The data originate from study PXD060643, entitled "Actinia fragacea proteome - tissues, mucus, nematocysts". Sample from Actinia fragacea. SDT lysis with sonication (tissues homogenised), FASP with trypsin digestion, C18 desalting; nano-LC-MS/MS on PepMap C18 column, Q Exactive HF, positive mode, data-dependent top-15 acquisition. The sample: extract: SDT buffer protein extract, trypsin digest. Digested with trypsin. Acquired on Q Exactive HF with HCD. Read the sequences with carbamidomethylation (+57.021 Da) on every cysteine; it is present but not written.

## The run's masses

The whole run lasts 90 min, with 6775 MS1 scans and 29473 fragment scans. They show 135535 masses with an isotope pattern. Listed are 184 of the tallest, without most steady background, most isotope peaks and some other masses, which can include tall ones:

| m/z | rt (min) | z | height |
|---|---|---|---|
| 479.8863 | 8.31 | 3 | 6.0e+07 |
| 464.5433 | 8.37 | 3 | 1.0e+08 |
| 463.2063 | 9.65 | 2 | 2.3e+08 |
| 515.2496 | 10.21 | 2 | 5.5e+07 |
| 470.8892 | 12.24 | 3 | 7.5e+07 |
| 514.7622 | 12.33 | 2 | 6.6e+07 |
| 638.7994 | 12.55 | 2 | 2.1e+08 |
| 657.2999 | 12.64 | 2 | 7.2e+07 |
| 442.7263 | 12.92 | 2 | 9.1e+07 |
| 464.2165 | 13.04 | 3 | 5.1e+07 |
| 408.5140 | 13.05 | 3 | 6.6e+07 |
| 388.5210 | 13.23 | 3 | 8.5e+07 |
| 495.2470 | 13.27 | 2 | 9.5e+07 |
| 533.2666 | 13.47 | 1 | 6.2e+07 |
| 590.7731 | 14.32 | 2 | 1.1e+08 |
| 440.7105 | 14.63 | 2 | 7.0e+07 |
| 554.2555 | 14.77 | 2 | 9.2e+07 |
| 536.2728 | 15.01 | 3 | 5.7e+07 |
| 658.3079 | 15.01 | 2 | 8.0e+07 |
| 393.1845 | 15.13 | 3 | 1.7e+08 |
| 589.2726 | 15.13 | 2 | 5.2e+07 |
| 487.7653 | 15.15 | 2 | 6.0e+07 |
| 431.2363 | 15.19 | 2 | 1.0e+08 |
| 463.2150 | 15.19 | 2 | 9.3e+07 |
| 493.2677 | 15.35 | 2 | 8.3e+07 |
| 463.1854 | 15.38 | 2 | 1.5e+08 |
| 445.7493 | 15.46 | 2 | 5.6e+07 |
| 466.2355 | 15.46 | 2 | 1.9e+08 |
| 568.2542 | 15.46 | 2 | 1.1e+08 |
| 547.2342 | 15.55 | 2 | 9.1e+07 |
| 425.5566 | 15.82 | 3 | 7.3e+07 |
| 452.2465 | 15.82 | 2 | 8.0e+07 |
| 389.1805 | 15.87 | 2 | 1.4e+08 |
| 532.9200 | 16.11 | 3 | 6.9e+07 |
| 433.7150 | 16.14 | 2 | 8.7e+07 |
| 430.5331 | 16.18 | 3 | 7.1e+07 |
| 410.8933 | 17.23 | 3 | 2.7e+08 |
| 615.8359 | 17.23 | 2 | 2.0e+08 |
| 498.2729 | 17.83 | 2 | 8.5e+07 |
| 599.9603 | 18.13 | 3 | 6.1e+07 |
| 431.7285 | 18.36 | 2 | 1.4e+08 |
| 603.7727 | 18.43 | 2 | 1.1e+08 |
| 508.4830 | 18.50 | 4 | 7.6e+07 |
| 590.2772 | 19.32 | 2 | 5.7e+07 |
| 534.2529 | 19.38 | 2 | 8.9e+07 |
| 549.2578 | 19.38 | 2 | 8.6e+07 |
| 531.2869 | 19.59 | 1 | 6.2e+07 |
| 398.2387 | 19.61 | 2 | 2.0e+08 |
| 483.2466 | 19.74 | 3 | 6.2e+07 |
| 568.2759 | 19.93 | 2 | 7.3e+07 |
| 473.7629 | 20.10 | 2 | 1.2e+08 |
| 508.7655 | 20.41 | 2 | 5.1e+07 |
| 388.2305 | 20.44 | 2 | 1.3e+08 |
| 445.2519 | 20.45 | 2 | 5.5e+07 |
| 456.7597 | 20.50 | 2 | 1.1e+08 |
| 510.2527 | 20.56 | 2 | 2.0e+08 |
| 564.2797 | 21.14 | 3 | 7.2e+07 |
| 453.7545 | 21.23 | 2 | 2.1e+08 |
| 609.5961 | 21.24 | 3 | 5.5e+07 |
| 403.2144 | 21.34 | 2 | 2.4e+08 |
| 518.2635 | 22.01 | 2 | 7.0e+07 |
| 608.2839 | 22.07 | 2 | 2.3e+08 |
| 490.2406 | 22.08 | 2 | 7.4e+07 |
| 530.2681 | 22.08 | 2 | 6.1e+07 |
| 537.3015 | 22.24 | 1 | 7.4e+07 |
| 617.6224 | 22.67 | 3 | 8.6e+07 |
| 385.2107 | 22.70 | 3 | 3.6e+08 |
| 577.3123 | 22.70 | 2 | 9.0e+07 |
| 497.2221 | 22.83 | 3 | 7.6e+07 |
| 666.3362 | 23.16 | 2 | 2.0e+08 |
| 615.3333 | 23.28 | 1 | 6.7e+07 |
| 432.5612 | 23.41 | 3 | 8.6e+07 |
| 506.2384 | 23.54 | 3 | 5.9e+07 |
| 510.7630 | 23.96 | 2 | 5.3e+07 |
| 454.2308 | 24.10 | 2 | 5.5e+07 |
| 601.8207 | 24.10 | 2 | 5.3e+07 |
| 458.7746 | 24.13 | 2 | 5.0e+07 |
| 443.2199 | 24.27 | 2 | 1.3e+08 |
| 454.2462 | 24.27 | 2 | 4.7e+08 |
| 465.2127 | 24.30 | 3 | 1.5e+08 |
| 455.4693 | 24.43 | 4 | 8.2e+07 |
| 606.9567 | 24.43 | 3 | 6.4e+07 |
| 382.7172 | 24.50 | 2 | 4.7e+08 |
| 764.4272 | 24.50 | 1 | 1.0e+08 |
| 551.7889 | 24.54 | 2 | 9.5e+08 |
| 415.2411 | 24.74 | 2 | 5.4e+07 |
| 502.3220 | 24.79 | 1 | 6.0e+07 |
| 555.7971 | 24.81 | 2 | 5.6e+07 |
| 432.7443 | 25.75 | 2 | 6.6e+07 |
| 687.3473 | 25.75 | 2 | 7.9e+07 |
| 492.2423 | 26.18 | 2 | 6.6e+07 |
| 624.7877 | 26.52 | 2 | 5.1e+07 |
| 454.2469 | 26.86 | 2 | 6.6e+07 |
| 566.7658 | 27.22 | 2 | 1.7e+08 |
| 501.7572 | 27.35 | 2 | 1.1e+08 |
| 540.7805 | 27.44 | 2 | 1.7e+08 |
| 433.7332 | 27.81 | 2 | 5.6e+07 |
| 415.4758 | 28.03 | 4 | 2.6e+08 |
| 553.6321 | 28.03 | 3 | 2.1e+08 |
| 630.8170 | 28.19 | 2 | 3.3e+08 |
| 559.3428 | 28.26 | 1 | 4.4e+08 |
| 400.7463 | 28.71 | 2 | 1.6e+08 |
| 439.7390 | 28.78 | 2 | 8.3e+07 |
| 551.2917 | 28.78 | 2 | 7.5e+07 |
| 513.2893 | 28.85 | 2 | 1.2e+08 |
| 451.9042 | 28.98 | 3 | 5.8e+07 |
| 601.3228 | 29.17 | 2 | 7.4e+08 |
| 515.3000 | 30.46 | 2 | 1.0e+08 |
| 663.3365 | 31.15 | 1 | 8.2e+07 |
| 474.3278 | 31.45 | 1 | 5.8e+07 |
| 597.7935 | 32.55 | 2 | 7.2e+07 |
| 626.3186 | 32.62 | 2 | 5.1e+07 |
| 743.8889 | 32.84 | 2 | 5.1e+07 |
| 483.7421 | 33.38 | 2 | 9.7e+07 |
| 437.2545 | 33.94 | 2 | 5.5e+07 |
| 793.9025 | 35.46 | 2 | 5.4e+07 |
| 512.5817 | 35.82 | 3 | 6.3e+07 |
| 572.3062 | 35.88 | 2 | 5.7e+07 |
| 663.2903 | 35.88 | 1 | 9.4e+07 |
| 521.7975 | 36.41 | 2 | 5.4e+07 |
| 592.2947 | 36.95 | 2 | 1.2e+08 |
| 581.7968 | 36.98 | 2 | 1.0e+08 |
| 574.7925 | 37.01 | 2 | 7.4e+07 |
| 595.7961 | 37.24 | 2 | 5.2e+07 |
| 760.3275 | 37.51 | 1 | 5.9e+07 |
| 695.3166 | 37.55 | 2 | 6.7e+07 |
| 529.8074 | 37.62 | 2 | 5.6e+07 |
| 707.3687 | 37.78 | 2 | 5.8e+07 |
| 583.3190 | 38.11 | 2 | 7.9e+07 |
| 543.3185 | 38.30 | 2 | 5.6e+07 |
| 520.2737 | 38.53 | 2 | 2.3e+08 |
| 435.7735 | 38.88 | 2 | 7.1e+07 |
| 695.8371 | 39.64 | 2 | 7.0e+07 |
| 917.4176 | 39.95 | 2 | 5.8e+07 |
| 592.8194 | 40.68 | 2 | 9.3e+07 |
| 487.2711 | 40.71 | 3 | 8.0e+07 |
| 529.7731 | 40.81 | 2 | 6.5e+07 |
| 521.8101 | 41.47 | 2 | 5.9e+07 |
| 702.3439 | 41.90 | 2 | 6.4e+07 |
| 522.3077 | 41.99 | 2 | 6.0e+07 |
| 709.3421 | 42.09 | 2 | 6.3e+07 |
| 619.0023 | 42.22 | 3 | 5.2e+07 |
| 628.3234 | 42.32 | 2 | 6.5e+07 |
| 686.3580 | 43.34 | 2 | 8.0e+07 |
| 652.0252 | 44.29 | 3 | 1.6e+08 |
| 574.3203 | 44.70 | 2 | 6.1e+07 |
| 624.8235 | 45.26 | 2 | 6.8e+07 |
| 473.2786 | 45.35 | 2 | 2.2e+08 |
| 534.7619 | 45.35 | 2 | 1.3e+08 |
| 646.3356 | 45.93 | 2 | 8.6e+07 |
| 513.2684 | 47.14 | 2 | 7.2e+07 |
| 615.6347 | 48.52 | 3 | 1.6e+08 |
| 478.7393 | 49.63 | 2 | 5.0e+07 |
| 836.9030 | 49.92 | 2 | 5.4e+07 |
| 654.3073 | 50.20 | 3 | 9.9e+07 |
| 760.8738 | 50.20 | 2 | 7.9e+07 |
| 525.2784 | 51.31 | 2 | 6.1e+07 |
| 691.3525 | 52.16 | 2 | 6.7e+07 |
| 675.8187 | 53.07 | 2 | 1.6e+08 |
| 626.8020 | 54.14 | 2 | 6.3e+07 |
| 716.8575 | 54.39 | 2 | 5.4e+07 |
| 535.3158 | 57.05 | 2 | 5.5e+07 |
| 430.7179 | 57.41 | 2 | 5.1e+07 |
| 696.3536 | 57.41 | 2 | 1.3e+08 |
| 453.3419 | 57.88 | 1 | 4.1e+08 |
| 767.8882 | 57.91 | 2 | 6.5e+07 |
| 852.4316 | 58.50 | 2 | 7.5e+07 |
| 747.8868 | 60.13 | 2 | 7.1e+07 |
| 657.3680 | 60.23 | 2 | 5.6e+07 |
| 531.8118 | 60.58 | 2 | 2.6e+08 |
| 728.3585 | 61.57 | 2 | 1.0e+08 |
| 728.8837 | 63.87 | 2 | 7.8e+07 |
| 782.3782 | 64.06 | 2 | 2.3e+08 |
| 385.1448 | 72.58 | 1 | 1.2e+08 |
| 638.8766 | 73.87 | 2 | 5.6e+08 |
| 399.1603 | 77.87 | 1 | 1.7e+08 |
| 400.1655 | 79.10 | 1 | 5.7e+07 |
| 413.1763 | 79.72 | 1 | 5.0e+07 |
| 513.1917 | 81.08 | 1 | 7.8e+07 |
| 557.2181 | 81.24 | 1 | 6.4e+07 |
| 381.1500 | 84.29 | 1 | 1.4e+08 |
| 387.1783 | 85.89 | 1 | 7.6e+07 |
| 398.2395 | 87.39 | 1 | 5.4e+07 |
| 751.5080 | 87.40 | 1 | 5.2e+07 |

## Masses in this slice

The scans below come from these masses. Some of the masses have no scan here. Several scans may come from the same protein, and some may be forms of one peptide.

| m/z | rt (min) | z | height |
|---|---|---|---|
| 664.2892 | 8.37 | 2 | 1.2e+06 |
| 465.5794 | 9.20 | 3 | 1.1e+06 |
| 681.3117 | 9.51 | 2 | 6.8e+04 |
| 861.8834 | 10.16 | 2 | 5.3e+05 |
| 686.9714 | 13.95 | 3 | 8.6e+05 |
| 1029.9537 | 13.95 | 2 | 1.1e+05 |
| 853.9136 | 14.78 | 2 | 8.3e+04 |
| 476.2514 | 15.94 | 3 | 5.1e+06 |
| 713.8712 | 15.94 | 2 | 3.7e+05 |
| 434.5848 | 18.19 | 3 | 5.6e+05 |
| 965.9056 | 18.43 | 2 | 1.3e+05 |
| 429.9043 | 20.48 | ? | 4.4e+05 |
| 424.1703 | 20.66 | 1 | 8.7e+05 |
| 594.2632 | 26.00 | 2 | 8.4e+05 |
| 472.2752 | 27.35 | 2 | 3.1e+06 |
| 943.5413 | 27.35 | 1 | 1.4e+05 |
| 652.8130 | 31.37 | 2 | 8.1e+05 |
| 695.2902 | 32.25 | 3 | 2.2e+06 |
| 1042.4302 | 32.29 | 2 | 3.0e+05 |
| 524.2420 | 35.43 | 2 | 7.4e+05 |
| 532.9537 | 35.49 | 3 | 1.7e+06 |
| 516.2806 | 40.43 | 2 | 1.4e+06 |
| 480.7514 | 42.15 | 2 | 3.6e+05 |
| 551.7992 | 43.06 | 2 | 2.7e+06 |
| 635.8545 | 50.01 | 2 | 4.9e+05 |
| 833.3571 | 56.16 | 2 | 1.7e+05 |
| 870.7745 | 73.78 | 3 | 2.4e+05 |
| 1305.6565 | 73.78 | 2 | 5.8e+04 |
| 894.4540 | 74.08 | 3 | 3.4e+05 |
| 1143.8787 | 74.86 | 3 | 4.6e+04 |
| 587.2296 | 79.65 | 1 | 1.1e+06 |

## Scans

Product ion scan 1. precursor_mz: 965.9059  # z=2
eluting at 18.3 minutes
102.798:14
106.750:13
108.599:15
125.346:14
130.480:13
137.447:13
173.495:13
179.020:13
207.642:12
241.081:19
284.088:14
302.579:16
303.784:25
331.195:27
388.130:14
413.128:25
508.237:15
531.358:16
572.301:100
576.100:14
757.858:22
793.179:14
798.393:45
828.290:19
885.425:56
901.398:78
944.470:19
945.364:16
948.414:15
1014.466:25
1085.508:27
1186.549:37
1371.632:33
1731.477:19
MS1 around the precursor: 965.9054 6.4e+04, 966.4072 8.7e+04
Likeliest peptide: EEDGEGGATAESPEPGSPSK
ID confidence: good
Also possible: none in contention
From: Alpha-adducin-like (LOC116296815, A0A6P8HWJ8, Actinia tenebrosa)
Peak annotations:
241.081 b2-H2O
331.195 y3
413.128 b4-H2O
572.301 y6
798.393 y8
828.290 b9-H2O
885.425 y9
1014.466 y10
1085.508 y11
1186.549 y12
1371.632 y15

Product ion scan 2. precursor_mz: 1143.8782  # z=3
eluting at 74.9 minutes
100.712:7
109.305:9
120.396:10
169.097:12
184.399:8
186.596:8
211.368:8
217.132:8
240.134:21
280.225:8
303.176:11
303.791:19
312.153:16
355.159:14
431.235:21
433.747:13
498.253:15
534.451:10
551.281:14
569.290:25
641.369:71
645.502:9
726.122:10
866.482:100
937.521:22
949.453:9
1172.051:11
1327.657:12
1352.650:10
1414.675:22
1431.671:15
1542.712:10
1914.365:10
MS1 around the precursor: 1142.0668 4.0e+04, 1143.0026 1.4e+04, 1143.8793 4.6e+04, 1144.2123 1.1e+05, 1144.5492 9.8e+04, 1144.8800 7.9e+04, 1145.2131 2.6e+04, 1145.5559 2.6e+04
Likeliest peptide: DTLPAAPASDPFAQFMNIQSSSDTAPQPIQQR
ID confidence: good
Also possible: none in contention
From: Uncharacterized protein (LOC116299047, A0A6P8I8D8, Actinia tenebrosa)
Peak annotations:
169.097 int. PA
240.134 int. PAA
303.176 y2
312.153 b3-H2O
431.235 y3
433.747 y7 2+
498.253 b5
551.281 b6-H2O
569.290 b6
641.369 y5
866.482 y7
937.521 y8
1327.657 y12
1414.675 y13

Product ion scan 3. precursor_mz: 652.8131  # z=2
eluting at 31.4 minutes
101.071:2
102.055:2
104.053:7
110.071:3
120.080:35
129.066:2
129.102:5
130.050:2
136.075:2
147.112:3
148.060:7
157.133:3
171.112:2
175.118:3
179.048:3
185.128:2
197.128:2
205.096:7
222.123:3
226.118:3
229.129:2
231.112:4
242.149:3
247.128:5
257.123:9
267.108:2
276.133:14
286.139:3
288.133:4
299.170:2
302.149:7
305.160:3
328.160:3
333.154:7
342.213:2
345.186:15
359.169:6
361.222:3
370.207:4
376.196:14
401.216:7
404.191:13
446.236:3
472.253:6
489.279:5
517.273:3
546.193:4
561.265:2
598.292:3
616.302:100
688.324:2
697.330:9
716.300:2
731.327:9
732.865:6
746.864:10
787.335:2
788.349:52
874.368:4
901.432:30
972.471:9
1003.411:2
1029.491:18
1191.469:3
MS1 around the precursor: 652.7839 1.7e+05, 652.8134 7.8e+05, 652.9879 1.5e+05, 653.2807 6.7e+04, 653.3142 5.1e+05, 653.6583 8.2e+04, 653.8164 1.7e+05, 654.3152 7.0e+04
Likeliest peptide: GAFGALGDP(+15.99)GTP(+15.99)GR
ID confidence: fair
Also possible: none in contention
From: Collagen alpha-1(I) chain-like isoform X1 (LOC116299574, A0A6P8IAA5, Actinia tenebrosa), if the peptide is right
Peak annotations:
101.071 a2
120.080 immonium F
129.066 b2
157.133 int. AL-CO
171.112 int. LG
175.118 y1
185.128 int. AL
205.096 int. FG
242.149 int. GAL
276.133 b3
286.139 int. LGD
299.170 int. GALG
305.160 a4
328.160 y3-NH3
333.154 b4
345.186 y3
376.196 a5
404.191 b5
446.236 y4
489.279 a6
517.273 b6
598.292 y6-H2O
616.302 y6
731.327 y7
788.349 y8
901.432 y9
972.471 y10
1029.491 y11

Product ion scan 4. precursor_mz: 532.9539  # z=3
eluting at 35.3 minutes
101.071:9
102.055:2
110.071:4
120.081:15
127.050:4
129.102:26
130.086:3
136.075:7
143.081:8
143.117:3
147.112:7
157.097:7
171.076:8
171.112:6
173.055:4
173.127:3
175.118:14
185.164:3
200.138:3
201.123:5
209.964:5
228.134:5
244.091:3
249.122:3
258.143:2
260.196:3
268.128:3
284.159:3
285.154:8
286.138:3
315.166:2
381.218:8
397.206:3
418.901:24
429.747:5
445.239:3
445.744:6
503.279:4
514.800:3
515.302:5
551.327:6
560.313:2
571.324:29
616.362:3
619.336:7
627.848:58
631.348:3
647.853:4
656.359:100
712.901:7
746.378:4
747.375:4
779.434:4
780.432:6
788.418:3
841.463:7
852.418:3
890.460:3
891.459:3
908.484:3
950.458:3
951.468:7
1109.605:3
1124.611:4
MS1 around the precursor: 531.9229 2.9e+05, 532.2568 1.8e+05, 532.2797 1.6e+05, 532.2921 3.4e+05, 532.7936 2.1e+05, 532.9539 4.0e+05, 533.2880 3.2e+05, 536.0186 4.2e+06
Likeliest peptide: GDIGP(+15.99)P(+15.99)GLP(+15.99)GRPFIR
ID confidence: fair
Also possible: GDIGP(+15.99)P(+15.99)GLPGRP(+15.99)FIR - speculative
The doubt is over which residue is modified.
From: Collagen alpha-1(I) chain-like isoform X1 (LOC116299574, A0A6P8IAA5, Actinia tenebrosa), if the peptide is right
Peak annotations (best match):
120.081 immonium F
143.081 int. GP(+15.99)-CO
143.117 int. IG-CO
171.076 int. GP(+15.99)
171.112 int. IG
173.055 b2
175.118 y1
258.143 a3
268.128 b3-H2O
284.159 int. IGP(+15.99)
286.138 b3
397.206 int. IGP(+15.99)P(+15.99)
429.747 y7 2+
514.800 y9 2+
571.324 y10 2+
619.336 y11-NH3 2+
627.848 y11 2+
656.359 y12 2+
712.901 y13 2+
841.463 y7-NH3
1124.611 y10-NH3

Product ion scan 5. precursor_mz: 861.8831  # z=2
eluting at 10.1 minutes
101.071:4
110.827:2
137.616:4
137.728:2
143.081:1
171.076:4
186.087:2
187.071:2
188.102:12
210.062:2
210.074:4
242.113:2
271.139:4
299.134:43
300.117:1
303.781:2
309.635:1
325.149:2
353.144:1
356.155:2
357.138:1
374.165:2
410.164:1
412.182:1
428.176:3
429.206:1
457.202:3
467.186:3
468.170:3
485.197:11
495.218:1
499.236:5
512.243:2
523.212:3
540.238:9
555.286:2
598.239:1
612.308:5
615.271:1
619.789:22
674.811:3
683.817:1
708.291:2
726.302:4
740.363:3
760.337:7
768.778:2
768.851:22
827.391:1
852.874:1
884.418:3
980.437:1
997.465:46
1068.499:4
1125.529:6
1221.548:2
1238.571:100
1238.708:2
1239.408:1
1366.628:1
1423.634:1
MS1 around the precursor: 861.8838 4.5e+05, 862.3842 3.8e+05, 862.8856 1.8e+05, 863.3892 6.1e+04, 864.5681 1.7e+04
Likeliest peptide: GEP(+15.99)GQP(+15.99)GAP(+15.99)GSQGPP(+15.99)GP(+15.99)R
ID confidence: tentative
Also possible: GEP(+15.99)GQP(+15.99)GAP(+15.99)GSQGP(+15.99)P(+15.99)GPR - speculative
The doubt is over which residue is modified.
From: Collagen alpha-1(I) chain-like isoform X1 (LOC116299574, A0A6P8IAA5, Actinia tenebrosa), if the peptide is right
Peak annotations (best match):
101.071 immonium Q
143.081 int. P(+15.99)G-CO
171.076 int. P(+15.99)G
186.087 int. GQ
187.071 b2
242.113 int. QP(+15.99)
271.139 y2-NH3
299.134 int. P(+15.99)GQ
300.117 b3
325.149 int. GPP(+15.99)G
356.155 int. GQP(+15.99)G
357.138 b4
412.182 int. P(+15.99)GQP(+15.99)
428.176 int. EP(+15.99)GQ
457.202 a5
467.186 b5-H2O
468.170 b5-NH3
485.197 b5
499.236 y10 2+
540.238 int. P(+15.99)GQP(+15.99)GA
555.286 y5
598.239 b6
612.308 y6
619.789 y13 2+
674.811 y14-H2O 2+
683.817 y14 2+
708.291 b8-H2O
726.302 b8
740.363 y7
760.337 y16-NH3 2+
768.851 y16 2+
827.391 y8
852.874 parent-H2O 2+
884.418 y9
980.437 y10-NH3
997.465 y10
1068.499 y11
1125.529 y12
1221.548 y13-NH3
1238.571 y13
1366.628 y14

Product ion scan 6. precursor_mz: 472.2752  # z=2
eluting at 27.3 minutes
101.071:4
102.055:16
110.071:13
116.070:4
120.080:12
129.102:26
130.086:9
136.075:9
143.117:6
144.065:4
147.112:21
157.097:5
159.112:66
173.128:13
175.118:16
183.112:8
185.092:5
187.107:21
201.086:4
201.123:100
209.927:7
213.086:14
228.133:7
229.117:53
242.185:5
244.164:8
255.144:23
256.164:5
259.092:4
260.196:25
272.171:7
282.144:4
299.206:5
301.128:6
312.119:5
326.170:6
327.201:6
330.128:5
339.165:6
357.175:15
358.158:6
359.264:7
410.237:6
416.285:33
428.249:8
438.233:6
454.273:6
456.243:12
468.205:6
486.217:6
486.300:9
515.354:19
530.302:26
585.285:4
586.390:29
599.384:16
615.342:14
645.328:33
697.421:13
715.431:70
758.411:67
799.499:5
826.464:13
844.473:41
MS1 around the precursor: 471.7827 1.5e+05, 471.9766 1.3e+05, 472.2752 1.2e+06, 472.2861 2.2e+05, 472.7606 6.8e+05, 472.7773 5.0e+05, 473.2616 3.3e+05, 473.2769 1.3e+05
Likeliest peptide: VEEAVGVLK
ID confidence: firm
Also possible: none in contention
From: Polyadenylate-binding protein (LOC116287372, A0A6P8H2S9, Actinia tenebrosa)
Peak annotations:
102.055 immonium E
129.102 y1-H2O
130.086 y1-NH3
147.112 y1
157.097 int. VG
201.086 int. EA
201.123 a2
228.133 int. AVG
229.117 b2
242.185 y2-H2O
256.164 int. VGV
259.092 int. EE
260.196 y2
312.119 int. EEA-H2O
327.201 int. AVGV
330.128 int. EEA
357.175 int. EAVG
358.158 b3
359.264 y3
416.285 y4
515.354 y5
585.285 b6
586.390 y6
697.421 y7-H2O
715.431 y7
826.464 y8-H2O
844.473 y8

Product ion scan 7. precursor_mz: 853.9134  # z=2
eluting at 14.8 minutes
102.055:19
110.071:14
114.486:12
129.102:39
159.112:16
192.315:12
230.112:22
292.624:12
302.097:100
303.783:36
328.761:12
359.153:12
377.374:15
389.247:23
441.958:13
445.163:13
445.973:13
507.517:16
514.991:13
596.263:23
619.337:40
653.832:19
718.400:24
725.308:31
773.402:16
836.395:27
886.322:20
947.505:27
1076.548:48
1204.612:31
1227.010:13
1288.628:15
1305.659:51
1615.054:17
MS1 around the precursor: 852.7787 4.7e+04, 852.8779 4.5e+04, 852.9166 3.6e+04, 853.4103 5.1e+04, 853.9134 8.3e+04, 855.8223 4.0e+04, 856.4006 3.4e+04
Likeliest peptide: DGEVTQETQVTENKK via the M+1 peak
ID confidence: firm
Also possible: none in contention
From: Alpha-adducin-like (LOC116296815, A0A6P8HWJ8, Actinia tenebrosa)
Peak annotations:
102.055 immonium E
129.102 y1-H2O
230.112 int. TQ
302.097 b3
359.153 int. TQE
389.247 y3
619.337 y5
718.400 y6
947.505 y8
1076.548 y9
1204.612 y10
1288.628 y11-NH3
1305.659 y11

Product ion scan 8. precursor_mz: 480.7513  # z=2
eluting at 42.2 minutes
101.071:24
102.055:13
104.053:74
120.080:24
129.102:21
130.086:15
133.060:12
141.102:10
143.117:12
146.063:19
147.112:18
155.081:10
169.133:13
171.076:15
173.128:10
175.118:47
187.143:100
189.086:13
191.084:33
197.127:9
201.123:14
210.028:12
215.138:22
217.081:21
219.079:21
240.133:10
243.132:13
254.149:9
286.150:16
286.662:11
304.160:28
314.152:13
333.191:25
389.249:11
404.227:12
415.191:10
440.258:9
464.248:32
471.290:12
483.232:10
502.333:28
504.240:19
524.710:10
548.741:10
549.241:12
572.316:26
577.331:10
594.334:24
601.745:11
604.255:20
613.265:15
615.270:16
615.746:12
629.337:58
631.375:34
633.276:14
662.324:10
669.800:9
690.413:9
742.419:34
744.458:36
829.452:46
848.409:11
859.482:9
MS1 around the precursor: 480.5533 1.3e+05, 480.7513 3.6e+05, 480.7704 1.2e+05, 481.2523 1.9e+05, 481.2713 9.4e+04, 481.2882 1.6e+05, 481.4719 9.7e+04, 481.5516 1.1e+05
Likeliest peptide: MSLGPAAWK
ID confidence: firm
Also possible: none in contention
From: Fumarylacetoacetase (LOC116295459, A0A6P8HUT2, Actinia tenebrosa)
Peak annotations:
104.053 immonium M
129.102 y1-H2O
130.086 y1-NH3
147.112 y1
191.084 a2
219.079 b2
240.133 int. PAA
286.662 y5 2+
314.152 b3-H2O
333.191 y2
404.227 y3
572.316 y5
629.337 y6
742.419 y7
829.452 y8

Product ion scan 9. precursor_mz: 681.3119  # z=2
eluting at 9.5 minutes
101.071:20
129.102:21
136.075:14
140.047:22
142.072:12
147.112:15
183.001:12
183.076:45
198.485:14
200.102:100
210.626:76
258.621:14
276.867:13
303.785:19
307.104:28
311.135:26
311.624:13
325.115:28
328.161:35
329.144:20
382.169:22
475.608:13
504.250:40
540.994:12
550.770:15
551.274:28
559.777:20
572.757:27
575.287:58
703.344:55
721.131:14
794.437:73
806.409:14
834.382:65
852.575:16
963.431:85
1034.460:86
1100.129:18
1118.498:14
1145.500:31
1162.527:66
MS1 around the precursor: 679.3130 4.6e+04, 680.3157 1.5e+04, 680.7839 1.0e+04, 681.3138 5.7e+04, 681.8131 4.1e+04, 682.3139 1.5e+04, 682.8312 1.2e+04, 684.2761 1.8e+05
Likeliest peptide: AQQAEMQANQSR
ID confidence: firm
Also possible: none in contention
From: Epidermal growth factor receptor kinase substrate 8-like protein 2 (LOC116306399, A0A6P8IYQ6, Actinia tenebrosa)
Peak annotations:
101.071 immonium Q
183.076 b2-NH3
200.102 b2
311.135 b3-NH3
328.161 b3
329.144 int. QAE
382.169 b4-NH3
504.250 y4
572.757 y10-H2O 2+
575.287 y5
703.344 y6
834.382 y7
963.431 y8
1034.460 y9
1145.500 y10-NH3
1162.527 y10

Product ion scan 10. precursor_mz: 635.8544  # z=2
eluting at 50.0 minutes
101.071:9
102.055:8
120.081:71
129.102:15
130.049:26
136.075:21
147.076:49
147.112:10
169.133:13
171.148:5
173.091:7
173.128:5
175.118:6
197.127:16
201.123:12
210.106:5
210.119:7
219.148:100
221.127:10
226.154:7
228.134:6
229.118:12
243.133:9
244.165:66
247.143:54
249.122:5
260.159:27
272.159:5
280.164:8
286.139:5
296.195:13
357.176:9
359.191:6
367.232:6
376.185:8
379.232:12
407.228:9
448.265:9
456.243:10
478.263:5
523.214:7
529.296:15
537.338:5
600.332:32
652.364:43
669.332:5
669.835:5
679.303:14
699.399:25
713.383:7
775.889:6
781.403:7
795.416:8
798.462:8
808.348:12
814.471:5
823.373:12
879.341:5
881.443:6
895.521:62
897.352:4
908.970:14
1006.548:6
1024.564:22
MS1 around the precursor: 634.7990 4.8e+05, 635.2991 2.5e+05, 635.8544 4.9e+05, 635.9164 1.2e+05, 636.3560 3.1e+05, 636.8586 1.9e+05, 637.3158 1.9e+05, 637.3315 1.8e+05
Likeliest peptide: FVEPVVAGLDPK
ID confidence: firm
Also possible: none in contention
From: Proteasome subunit beta (LOC116295665, A0A6P8HVM2, Actinia tenebrosa)
Peak annotations:
102.055 immonium E
120.081 immonium F
129.102 y1-H2O
147.112 y1
169.133 int. PV-CO
197.127 int. PV
201.123 int. VE-CO
219.148 a2
226.154 y2-H2O
228.134 int. VAG
229.118 int. VE
244.165 y2
247.143 b2
286.139 int. GLD
296.195 int. PVV
357.176 int. AGLD
359.191 y3
367.232 int. PVVA
376.185 b3
448.265 y9 2+
529.296 y5
537.338 int. PVVAGL
600.332 y6
699.399 y7
798.462 y8
895.521 y9
1006.548 y10-H2O
1024.564 y10

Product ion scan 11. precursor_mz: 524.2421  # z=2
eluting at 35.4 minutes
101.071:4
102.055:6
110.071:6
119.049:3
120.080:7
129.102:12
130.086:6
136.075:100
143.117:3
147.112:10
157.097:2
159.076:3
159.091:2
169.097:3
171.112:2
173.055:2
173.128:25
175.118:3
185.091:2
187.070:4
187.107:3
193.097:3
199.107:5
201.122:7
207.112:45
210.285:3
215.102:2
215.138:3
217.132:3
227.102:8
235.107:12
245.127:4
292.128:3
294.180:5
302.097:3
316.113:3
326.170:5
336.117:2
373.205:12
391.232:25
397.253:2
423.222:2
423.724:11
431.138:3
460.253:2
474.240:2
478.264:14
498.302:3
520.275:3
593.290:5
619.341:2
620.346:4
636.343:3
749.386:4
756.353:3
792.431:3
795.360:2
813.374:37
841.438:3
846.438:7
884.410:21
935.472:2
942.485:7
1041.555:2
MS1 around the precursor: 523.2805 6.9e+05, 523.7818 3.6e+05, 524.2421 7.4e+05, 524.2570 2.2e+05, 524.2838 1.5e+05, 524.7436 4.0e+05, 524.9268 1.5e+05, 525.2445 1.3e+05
Likeliest peptide: YAGYDSPFK
ID confidence: firm
Also possible: none in contention
From: Ubiquinone biosynthesis monooxygenase COQ6, mitochondrial-like (LOC116287572, A0A6P8HBQ5, Actinia tenebrosa)
Peak annotations:
120.080 immonium F
129.102 y1-H2O
130.086 y1-NH3
136.075 immonium Y
147.112 y1
157.097 int. SP-CO
185.091 int. SP
207.112 a2
217.132 int. PF-CO
235.107 b2
245.127 int. PF
292.128 b3
294.180 y2
336.117 int. GYD
391.232 y3
460.253 y4-H2O
478.264 y4
593.290 y5
756.353 y6
795.360 y7-H2O
813.374 y7
884.410 y8

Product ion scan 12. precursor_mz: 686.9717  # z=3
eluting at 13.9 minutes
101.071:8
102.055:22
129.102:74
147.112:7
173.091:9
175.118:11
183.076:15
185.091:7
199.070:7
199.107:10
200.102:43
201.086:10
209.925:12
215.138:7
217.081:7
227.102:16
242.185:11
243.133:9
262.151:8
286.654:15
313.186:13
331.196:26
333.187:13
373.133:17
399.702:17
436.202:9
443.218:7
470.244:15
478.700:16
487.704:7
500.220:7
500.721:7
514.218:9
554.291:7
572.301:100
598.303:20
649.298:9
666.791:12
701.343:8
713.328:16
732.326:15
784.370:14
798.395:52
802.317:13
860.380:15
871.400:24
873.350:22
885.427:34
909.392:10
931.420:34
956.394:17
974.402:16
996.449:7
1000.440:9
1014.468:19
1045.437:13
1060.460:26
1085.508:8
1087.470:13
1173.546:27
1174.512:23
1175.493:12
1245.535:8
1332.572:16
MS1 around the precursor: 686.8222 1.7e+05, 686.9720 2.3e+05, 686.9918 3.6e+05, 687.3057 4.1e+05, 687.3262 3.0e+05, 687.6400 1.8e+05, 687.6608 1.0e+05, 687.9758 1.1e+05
Relative to scan 1, this peptide measures about 128.10 Da heavier. Shared peaks include that scan's y3, y6, y8, y9, y10 and y11.
Likeliest peptide: KEEDGEGGATAESPEPGSPSK
ID confidence: firm
Also possible: none in contention
From: Alpha-adducin-like (LOC116296815, A0A6P8HWJ8, Actinia tenebrosa)
Peak annotations:
102.055 immonium E
129.102 y1-H2O
147.112 y1
173.091 int. AT
183.076 int. AE-H2O
185.091 b3-H2O 2+
199.070 int. ES-H2O
199.107 int. PE-CO
201.086 int. AE
217.081 int. ES
227.102 int. PE
286.654 y6 2+
313.186 y3-H2O
331.196 y3
399.702 y8 2+
443.218 y9 2+
478.700 b10-H2O 2+
487.704 b10 2+
514.218 b11-H2O 2+
554.291 y6-H2O
572.301 y6
649.298 y14-NH3 2+
701.343 y7
798.395 y8
802.317 b8
873.350 b9
885.427 y9
956.394 b10-H2O
974.402 b10
1014.468 y10
1045.437 b11
1085.508 y11

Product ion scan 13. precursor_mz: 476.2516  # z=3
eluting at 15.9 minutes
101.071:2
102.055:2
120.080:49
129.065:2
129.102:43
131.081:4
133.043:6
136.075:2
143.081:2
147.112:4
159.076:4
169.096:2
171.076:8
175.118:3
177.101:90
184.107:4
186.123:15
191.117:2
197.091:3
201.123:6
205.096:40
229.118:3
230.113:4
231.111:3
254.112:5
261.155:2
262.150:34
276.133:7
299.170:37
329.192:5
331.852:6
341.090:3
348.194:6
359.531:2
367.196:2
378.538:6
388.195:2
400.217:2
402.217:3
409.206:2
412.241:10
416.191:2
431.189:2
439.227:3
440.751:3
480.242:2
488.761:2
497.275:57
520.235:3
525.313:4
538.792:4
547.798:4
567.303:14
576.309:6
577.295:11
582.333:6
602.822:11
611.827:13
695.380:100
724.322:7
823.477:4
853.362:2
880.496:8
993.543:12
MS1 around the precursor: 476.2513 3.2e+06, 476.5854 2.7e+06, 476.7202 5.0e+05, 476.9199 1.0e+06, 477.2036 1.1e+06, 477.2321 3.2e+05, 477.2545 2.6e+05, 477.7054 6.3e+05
Likeliest peptide: GFAGTP(+15.99)GKP(+15.99)GPVGPR
ID confidence: good
Also possible: none in contention
From: Collagen alpha-1(I) chain-like isoform X1 (LOC116299574, A0A6P8IAA5, Actinia tenebrosa)
Peak annotations:
101.071 int. AG-CO
120.080 immonium F
129.065 int. AG
131.081 int. GT-CO
143.081 int. P(+15.99)G-CO
159.076 int. GT
171.076 int. P(+15.99)G
175.118 y1
177.101 a2
186.123 int. GK
205.096 b2
230.113 int. AGT
276.133 b3
299.170 int. P(+15.99)GK
329.192 y3
348.194 y7 2+
367.196 int. P(+15.99)GPV
400.217 int. TP(+15.99)GK
412.241 y8 2+
416.191 b5-H2O
440.751 y9 2+
488.761 y10-NH3 2+
497.275 y10 2+
525.313 y5
538.792 y11-H2O 2+
547.798 y11 2+
567.303 y12-H2O 2+
576.309 y12 2+
582.333 y6
602.822 y13-H2O 2+
611.827 y13 2+
695.380 y7
823.477 y8
880.496 y9
993.543 y10

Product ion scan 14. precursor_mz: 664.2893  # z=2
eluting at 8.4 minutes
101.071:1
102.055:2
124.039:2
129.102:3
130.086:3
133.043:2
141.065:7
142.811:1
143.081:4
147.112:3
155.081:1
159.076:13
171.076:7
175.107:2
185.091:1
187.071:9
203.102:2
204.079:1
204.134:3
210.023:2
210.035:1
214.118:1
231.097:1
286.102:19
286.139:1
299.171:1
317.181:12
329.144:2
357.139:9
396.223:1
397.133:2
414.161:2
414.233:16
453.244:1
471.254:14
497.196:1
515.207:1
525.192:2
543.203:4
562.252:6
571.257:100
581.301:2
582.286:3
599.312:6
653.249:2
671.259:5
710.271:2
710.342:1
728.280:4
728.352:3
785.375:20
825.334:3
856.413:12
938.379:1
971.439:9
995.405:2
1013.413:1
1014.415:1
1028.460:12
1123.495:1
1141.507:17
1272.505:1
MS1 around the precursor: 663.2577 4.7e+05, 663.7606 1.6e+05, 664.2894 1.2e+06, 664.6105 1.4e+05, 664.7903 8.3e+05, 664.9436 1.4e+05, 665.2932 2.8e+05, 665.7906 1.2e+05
Likeliest peptide: GEP(+15.99)GDAGEQGPP(+15.99)GK
ID confidence: good
Also possible: none in contention
From: Collagen alpha-1(I) chain-like isoform X1 (LOC116299574, A0A6P8IAA5, Actinia tenebrosa)
Peak annotations:
101.071 immonium Q
102.055 immonium E
129.102 y1-H2O
130.086 y1-NH3
143.081 int. P(+15.99)G-CO
147.112 y1
155.081 int. GP
159.076 a2
171.076 int. P(+15.99)G
187.071 b2
204.134 y2
286.102 int. P(+15.99)GD
299.171 y3-H2O
317.181 y3
329.144 a4
357.139 b4
396.223 y4-H2O
414.161 int. P(+15.99)GDAG
414.233 y4
471.254 y5
515.207 a6
525.192 b6-H2O
543.203 b6
562.252 y12-H2O 2+
571.257 y12 2+
582.286 y6-NH3
599.312 y6
710.342 y7-H2O
728.352 y7
785.375 y8
856.413 y9
971.439 y10
1028.460 y11
1123.495 y12-H2O
1141.507 y12

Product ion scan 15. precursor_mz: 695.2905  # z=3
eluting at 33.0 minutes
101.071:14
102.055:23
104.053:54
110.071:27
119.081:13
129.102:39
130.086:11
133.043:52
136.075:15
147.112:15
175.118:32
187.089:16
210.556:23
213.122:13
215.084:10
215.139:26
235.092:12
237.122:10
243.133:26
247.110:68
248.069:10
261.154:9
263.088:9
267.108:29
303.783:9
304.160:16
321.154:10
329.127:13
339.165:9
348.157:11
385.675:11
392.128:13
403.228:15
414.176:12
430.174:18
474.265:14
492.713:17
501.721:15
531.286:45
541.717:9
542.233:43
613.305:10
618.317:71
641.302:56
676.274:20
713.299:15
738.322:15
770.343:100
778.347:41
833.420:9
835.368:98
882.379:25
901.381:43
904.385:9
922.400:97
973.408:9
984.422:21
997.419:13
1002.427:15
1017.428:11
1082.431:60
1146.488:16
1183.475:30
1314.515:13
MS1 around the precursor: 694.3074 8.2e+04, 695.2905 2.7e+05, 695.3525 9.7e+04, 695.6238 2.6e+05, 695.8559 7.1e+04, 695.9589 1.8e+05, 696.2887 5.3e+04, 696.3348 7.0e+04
Likeliest peptide: HEFQVEMTCSGCSGAVER
ID confidence: firm
Also possible: none in contention
From: Copper transport protein ATOX1 (LOC116308773, A0A6P8J5W7, Actinia tenebrosa)
Peak annotations:
101.071 immonium Q
102.055 immonium E
104.053 immonium M
110.071 immonium H
133.043 immonium C(cam)
175.118 y1
248.069 int. CS
267.108 b2
304.160 y2
321.154 b5 2+
385.675 b6 2+
403.228 y3
414.176 b3
474.265 y4
492.713 b8-H2O 2+
501.721 b8 2+
531.286 y5
541.717 y10 2+
542.233 b4
613.305 a5
618.317 y6
641.302 b5
770.343 b6
778.347 y7
835.368 y8
901.381 b7
904.385 y9-H2O
922.400 y9
984.422 b8-H2O
1002.427 b8
1082.431 y10
1183.475 y11
1314.515 y12

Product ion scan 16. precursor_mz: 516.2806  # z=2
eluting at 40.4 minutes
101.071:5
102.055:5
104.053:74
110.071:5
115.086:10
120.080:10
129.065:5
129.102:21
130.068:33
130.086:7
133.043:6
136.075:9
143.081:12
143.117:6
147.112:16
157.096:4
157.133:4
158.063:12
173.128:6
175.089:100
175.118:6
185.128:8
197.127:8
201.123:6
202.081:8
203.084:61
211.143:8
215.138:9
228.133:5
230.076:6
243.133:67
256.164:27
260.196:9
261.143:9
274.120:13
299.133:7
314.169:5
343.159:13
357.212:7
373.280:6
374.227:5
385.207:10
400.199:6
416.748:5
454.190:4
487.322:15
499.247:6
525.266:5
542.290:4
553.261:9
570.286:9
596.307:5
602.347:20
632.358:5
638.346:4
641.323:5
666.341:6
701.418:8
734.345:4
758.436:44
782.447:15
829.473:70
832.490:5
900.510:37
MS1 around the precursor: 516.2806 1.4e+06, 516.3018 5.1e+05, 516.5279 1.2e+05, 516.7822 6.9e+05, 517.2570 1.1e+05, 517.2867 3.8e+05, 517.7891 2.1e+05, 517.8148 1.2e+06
Likeliest peptide: MAAGVDNLLK
ID confidence: firm
Also possible: none in contention
From: Alpha-adducin-like (LOC116296815, A0A6P8HWJ8, Actinia tenebrosa)
Peak annotations:
101.071 int. AG-CO
104.053 immonium M
115.086 int. AA-CO
129.065 int. AG
129.102 y1-H2O
130.086 y1-NH3
143.081 int. AA
147.112 y1
157.096 int. GV
175.089 a2
202.081 int. DN-CO
203.084 b2
228.133 int. NL
230.076 int. DN
260.196 y2
274.120 b3
343.159 int. DNL
373.280 y3
487.322 y4
602.347 y5
701.418 y6
758.436 y7
829.473 y8
900.510 y9

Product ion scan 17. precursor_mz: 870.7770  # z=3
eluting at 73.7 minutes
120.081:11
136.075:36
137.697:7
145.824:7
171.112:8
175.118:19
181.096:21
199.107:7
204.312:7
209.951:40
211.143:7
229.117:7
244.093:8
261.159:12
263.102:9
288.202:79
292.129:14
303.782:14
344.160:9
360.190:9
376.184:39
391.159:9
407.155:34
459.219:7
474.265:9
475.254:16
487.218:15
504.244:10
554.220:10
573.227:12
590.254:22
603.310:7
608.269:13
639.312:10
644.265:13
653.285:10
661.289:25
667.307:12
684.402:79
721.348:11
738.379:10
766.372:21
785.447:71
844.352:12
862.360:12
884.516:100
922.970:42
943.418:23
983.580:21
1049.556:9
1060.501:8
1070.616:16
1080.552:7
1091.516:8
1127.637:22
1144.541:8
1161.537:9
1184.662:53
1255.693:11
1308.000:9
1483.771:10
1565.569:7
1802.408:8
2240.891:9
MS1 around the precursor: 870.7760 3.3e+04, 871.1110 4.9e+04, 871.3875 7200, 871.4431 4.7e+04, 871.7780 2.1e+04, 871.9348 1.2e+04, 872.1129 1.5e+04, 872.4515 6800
Likeliest peptide: YQDFLVPTYGGNAGGSVVTPIADIR
ID confidence: firm
Also possible: none in contention
From: Alpha-adducin-like (LOC116296815, A0A6P8HWJ8, Actinia tenebrosa)
Peak annotations:
120.081 immonium F
136.075 immonium Y
171.112 int. PT-CO
175.118 y1
181.096 int. PT-H2O
199.107 int. PT
211.143 int. PI
229.117 int. DI
244.093 int. QD
261.159 int. FL
263.102 int. DF
288.202 y2
292.129 b2
376.184 int. DFL
391.159 int. QDF
407.155 b3
474.265 y4
475.254 int. DFLV
504.244 int. QDFL
554.220 b4
590.254 int. PTYGGN
639.312 a5
667.307 b5
684.402 y6
738.379 a6
766.372 b6
785.447 y7
884.516 y8
922.970 y19 2+
983.580 y9
1070.616 y10
1127.637 y11
1184.662 y12
1255.693 y13
1483.771 y16

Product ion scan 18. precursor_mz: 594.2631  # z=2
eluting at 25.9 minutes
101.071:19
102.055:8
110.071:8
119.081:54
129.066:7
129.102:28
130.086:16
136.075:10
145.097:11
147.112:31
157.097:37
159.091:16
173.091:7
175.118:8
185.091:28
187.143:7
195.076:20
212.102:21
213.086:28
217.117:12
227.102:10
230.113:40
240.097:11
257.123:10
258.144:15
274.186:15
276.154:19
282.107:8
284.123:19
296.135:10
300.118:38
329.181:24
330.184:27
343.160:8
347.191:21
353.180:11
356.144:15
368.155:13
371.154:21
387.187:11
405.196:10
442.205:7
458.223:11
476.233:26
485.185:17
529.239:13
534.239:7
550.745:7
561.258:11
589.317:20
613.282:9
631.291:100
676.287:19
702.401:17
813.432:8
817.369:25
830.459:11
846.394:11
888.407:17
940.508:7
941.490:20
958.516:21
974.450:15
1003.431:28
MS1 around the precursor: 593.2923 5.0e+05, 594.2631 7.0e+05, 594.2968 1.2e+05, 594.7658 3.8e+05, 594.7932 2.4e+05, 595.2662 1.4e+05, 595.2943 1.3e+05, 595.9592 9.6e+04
Likeliest peptide: SPDAWPEEEK
ID confidence: firm
Also possible: none in contention
From: Alpha-adducin-like (LOC116296815, A0A6P8HWJ8, Actinia tenebrosa)
Peak annotations:
102.055 immonium E
129.102 y1-H2O
130.086 y1-NH3
147.112 y1
157.097 a2
159.091 immonium W
185.091 b2
258.144 y2-H2O
276.154 y2
282.107 b3-H2O
284.123 int. PDA
300.118 b3
343.160 a4
356.144 int. PEE
371.154 b4
387.187 y3-H2O
405.196 y3
485.185 int. PEEE
534.239 y4
550.745 y9 2+
613.282 y5-H2O
631.291 y5
817.369 y6
888.407 y7
1003.431 y8

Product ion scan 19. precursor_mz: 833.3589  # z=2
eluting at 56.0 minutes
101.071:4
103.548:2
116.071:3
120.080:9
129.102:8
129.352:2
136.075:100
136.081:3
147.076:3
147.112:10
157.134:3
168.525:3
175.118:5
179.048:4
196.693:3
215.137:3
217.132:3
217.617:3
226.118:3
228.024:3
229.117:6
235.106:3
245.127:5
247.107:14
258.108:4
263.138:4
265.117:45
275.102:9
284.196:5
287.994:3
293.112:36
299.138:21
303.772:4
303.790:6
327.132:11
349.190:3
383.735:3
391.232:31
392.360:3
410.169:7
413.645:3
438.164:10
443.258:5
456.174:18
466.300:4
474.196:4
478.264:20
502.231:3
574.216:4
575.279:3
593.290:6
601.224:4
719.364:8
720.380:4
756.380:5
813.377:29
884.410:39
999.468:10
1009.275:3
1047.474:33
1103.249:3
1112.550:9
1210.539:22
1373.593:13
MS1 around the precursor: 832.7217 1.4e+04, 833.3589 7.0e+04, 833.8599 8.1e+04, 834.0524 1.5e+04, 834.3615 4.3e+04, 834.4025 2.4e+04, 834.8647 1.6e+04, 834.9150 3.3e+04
Compared with scan 11, the neutral mass is about 618.23 Da heavier. Recurring here: that scan's y1, y3, y4, y5, y7 and y8.
Likeliest peptide: EYYYYAGYDSPFK
ID confidence: firm
Also possible: none in contention
From: Ubiquinone biosynthesis monooxygenase COQ6, mitochondrial-like (LOC116287572, A0A6P8HBQ5, Actinia tenebrosa)
Peak annotations:
120.080 immonium F
129.102 y1-H2O
136.075 immonium Y
147.112 y1
217.132 int. PF-CO
235.106 int. YA
245.127 int. PF
265.117 a2
275.102 b2-H2O
293.112 b2
299.138 int. YY-CO
327.132 int. YY
391.232 y3
438.164 b3-H2O
456.174 b3
478.264 y4
575.279 y5-H2O
593.290 y5
601.224 b4-H2O
813.377 y7
884.410 y8
1047.474 y9
1210.539 y10
1373.593 y11

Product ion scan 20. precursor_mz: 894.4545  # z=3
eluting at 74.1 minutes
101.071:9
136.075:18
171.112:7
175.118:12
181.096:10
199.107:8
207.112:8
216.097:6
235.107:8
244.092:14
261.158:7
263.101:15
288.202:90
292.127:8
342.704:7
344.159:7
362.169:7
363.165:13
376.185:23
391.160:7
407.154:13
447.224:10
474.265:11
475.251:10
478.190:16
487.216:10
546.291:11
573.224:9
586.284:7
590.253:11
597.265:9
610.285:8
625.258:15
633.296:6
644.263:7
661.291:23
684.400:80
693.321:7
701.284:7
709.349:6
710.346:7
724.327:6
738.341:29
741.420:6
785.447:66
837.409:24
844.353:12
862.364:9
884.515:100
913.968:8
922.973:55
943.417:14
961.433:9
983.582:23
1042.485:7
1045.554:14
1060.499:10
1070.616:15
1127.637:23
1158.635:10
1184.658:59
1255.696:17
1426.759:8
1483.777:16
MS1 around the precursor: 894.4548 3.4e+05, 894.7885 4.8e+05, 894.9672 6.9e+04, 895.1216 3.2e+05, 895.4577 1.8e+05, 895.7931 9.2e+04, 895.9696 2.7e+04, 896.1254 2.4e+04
Against scan 17, the neutral mass is about 71.03 Da heavier. Recurring here: that scan's y8, y9, y10, y11, y12, y13, y16 and y19 2+. Moved by the same mass: scan 17's b2 to 363.165 (b3 here), b3 to 478.190 (b4 here), b4 to 625.258 (b5 here), b5 to 738.341 (b6 here), b6 to 837.409 (b7 here).
Likeliest peptide: AYQDFLVPTYGGNAGGSVVTPIADIR
ID confidence: firm
Also possible: none in contention
From: Alpha-adducin-like (LOC116296815, A0A6P8HWJ8, Actinia tenebrosa)
Peak annotations:
101.071 immonium Q
136.075 immonium Y
171.112 int. PT-CO
175.118 y1
181.096 int. PT-H2O
199.107 int. PT
207.112 a2
216.097 int. QD-CO
235.107 b2
244.092 int. QD
261.158 int. FL
263.101 int. DF
288.202 y2
292.127 int. YQ
342.704 y6 2+
344.159 int. PTY-H2O
362.169 int. PTY
363.165 b3
376.185 int. DFL
391.160 int. QDF
407.154 int. YQD
474.265 y4
475.251 int. DFLV
478.190 b4
590.253 int. PTYGGN
597.265 a5
625.258 b5
684.400 y6
710.346 a6
738.341 b6
785.447 y7
837.409 b7
884.515 y8
913.968 y19-H2O 2+
922.973 y19 2+
983.582 y9
1070.616 y10
1127.637 y11
1184.658 y12
1255.696 y13
1426.759 y15
1483.777 y16

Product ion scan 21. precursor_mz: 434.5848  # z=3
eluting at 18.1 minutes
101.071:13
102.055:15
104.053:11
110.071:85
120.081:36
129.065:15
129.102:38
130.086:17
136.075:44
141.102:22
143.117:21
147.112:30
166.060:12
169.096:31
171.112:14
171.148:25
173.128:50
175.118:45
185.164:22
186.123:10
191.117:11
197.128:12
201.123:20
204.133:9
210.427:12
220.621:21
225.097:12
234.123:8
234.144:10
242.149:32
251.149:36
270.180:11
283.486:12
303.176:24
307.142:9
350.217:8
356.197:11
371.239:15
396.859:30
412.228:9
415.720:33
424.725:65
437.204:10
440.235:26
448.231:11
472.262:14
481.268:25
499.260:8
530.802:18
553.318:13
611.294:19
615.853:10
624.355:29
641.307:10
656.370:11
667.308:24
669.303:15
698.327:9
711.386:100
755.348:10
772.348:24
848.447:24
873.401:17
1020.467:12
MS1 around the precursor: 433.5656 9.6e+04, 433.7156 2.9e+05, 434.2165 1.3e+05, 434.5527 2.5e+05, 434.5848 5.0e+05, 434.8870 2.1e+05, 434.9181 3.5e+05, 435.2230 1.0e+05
Likeliest peptide: AGLVLHSAIHGAR
ID confidence: firm
Also possible: none in contention
From: Alpha-adducin-like (LOC116296815, A0A6P8HWJ8, Actinia tenebrosa)
Peak annotations:
101.071 a2
110.071 immonium H
129.065 b2
143.117 int. GL-CO
171.112 int. GL
175.118 y1
220.621 y4 2+
225.097 int. HS
242.149 b3
251.149 int. LH
270.180 int. GLV
303.176 y3
350.217 int. VLH
356.197 y7 2+
415.720 y8-H2O 2+
424.725 y8 2+
440.235 y4
472.262 y9-H2O 2+
481.268 y9 2+
530.802 y10 2+
553.318 y5
615.853 y12 2+
624.355 y6
711.386 y7
848.447 y8

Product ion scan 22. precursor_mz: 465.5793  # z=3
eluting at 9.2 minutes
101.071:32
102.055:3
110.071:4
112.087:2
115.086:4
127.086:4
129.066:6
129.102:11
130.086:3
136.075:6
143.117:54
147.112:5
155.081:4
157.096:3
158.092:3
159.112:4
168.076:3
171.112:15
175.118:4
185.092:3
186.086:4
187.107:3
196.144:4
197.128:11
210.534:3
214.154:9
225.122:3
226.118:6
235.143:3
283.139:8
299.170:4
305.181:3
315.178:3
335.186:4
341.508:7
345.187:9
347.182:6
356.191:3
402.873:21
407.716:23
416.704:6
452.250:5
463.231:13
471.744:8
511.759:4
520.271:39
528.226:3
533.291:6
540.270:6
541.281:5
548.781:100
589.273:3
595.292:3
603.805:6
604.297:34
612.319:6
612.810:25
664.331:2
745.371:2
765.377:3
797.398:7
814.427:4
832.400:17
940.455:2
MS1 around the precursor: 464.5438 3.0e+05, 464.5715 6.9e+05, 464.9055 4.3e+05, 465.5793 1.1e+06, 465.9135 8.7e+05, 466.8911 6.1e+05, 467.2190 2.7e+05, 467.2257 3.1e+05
Likeliest peptide: GLQGPQGQAGRP(+15.99)GR
ID confidence: fair
Also possible: none in contention
From: Collagen alpha-1(I) chain-like isoform X1 (LOC116299574, A0A6P8IAA5, Actinia tenebrosa), if the peptide is right
Peak annotations:
101.071 immonium Q
112.087 immonium R-NH3
127.086 int. GP-CO
129.066 int. AG
143.117 a2
155.081 int. GP
158.092 y1-NH3
171.112 b2
175.118 y1
186.086 int. QG
226.118 int. PQ
283.139 int. QGP
299.170 b3
315.178 y6 2+
345.187 y3
356.191 b4
407.716 y8 2+
463.231 y9-NH3 2+
471.744 y9 2+
511.759 y10-NH3 2+
520.271 y10 2+
540.270 y11-NH3 2+
541.281 y5-NH3
548.781 y11 2+
604.297 y12-NH3 2+
612.319 y6-NH3
612.810 y12 2+
797.398 y8-NH3
814.427 y8

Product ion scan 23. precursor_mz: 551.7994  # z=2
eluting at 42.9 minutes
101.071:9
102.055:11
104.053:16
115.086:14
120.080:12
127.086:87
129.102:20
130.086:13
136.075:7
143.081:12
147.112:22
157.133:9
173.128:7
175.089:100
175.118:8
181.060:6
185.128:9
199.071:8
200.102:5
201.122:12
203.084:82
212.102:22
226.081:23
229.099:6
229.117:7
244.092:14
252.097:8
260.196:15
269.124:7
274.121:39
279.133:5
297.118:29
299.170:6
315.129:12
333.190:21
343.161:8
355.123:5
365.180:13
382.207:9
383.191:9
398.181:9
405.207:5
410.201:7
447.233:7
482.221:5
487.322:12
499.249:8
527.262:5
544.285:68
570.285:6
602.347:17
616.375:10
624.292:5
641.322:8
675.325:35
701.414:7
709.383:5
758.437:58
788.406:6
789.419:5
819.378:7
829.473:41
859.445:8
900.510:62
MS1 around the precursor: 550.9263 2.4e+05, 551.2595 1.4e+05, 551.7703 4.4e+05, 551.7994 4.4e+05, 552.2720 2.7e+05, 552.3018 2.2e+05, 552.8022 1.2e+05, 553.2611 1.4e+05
Compared with scan 16, this peptide measures about 71.04 Da heavier. The peaks in common include scan 16's y1, y2, y4, y5, y6, y7, y8 and y9. Shifted by that mass: scan 16's b2 to 274.121 (b3 here).
Likeliest peptide: AMAAGVDNLLK
ID confidence: firm
Also possible: none in contention
From: Alpha-adducin-like (LOC116296815, A0A6P8HWJ8, Actinia tenebrosa)
Peak annotations:
104.053 immonium M
115.086 int. AA-CO
129.102 y1-H2O
130.086 y1-NH3
143.081 int. AA
147.112 y1
175.089 a2
200.102 int. AAG
203.084 b2
260.196 y2
274.121 b3
299.170 int. AAGV
343.161 int. DNL
487.322 y4
602.347 y5
701.414 y6
758.437 y7
829.473 y8
900.510 y9

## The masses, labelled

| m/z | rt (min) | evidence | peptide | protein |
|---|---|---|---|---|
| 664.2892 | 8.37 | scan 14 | GEP(+15.99)GDAGEQGPP(+15.99)GK | Collagen alpha-1(I) chain-like isoform X1 (A0A6P8IAA5) |
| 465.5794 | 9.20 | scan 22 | GLQGPQGQAGRP(+15.99)GR (uncertain) | Collagen alpha-1(I) chain-like isoform X1 (A0A6P8IAA5), if the peptide is right |
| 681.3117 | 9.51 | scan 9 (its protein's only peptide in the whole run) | AQQAEMQANQSR | Epidermal growth factor receptor kinase substrate 8-like protein 2 (A0A6P8IYQ6) (rests on one peptide) |
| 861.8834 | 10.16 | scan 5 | GEP(+15.99)GQP(+15.99)GAP(+15.99)GSQGPP(+15.99)GP(+15.99)R (uncertain) | Collagen alpha-1(I) chain-like isoform X1 (A0A6P8IAA5), if the peptide is right |
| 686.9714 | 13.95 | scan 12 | KEEDGEGGATAESPEPGSPSK | Alpha-adducin-like (A0A6P8HWJ8) |
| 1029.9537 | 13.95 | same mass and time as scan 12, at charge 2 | KEEDGEGGATAESPEPGSPSK | Alpha-adducin-like (A0A6P8HWJ8) |
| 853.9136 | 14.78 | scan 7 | DGEVTQETQVTENKK via the M+1 peak | Alpha-adducin-like (A0A6P8HWJ8) |
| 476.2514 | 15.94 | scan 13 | GFAGTP(+15.99)GKP(+15.99)GPVGPR | Collagen alpha-1(I) chain-like isoform X1 (A0A6P8IAA5) |
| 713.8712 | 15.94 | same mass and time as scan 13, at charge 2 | GFAGTP(+15.99)GKP(+15.99)GPVGPR | Collagen alpha-1(I) chain-like isoform X1 (A0A6P8IAA5) |
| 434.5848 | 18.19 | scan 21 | AGLVLHSAIHGAR | Alpha-adducin-like (A0A6P8HWJ8) |
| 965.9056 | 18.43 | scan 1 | EEDGEGGATAESPEPGSPSK | Alpha-adducin-like (A0A6P8HWJ8) |
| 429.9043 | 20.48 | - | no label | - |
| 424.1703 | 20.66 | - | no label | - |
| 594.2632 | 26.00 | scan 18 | SPDAWPEEEK | Alpha-adducin-like (A0A6P8HWJ8) |
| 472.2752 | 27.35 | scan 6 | VEEAVGVLK | Polyadenylate-binding protein (A0A6P8H2S9) |
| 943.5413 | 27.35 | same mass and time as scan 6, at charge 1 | VEEAVGVLK | Polyadenylate-binding protein (A0A6P8H2S9) |
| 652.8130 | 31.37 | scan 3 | GAFGALGDP(+15.99)GTP(+15.99)GR (uncertain) | Collagen alpha-1(I) chain-like isoform X1 (A0A6P8IAA5), if the peptide is right |
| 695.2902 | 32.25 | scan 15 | HEFQVEMTCSGCSGAVER | Copper transport protein ATOX1 (A0A6P8J5W7) |
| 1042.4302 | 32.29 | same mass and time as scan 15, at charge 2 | HEFQVEMTCSGCSGAVER | Copper transport protein ATOX1 (A0A6P8J5W7) |
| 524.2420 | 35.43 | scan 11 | YAGYDSPFK | Ubiquinone biosynthesis monooxygenase COQ6, mitochondrial-like (A0A6P8HBQ5) |
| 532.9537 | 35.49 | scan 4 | GDIGP(+15.99)P(+15.99)GLP(+15.99)GRPFIR (uncertain) | Collagen alpha-1(I) chain-like isoform X1 (A0A6P8IAA5), if the peptide is right |
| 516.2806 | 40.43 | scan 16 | MAAGVDNLLK | Alpha-adducin-like (A0A6P8HWJ8) |
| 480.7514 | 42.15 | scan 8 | MSLGPAAWK | Fumarylacetoacetase (A0A6P8HUT2) |
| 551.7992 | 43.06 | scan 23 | AMAAGVDNLLK | Alpha-adducin-like (A0A6P8HWJ8) |
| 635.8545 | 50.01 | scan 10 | FVEPVVAGLDPK | Proteasome subunit beta (A0A6P8HVM2) |
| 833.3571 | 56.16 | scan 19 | EYYYYAGYDSPFK | Ubiquinone biosynthesis monooxygenase COQ6, mitochondrial-like (A0A6P8HBQ5) |
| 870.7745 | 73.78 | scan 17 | YQDFLVPTYGGNAGGSVVTPIADIR | Alpha-adducin-like (A0A6P8HWJ8) |
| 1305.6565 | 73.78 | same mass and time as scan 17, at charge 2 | YQDFLVPTYGGNAGGSVVTPIADIR | Alpha-adducin-like (A0A6P8HWJ8) |
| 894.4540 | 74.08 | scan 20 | AYQDFLVPTYGGNAGGSVVTPIADIR | Alpha-adducin-like (A0A6P8HWJ8) |
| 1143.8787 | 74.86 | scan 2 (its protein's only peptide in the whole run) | DTLPAAPASDPFAQFMNIQSSSDTAPQPIQQR | Uncharacterized protein (A0A6P8I8D8) (rests on one peptide) |
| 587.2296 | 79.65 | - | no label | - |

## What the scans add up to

- Scans 1, 7, 12, 16, 17, 18, 20, 21 and 23: 9 peptides of Alpha-adducin-like (LOC116296815, A0A6P8HWJ8, Actinia tenebrosa). These scans cover residues 79-104, 192-204, 304-314, 482-491, 522-536 and 576-596 of its 629 residues.
- Scans 11 and 19: 2 peptides of Ubiquinone biosynthesis monooxygenase COQ6, mitochondrial-like (LOC116287572, A0A6P8HBQ5, Actinia tenebrosa). These scans cover residues 491-503 of its 663 residues.
- Scans 13 and 14: 2 peptides of Collagen alpha-1(I) chain-like isoform X1 (LOC116299574, A0A6P8IAA5, Actinia tenebrosa). These scans cover residues 133-146 and 685-699 of its 1659 residues. Scans 3, 4, 5 and 22 may belong here too.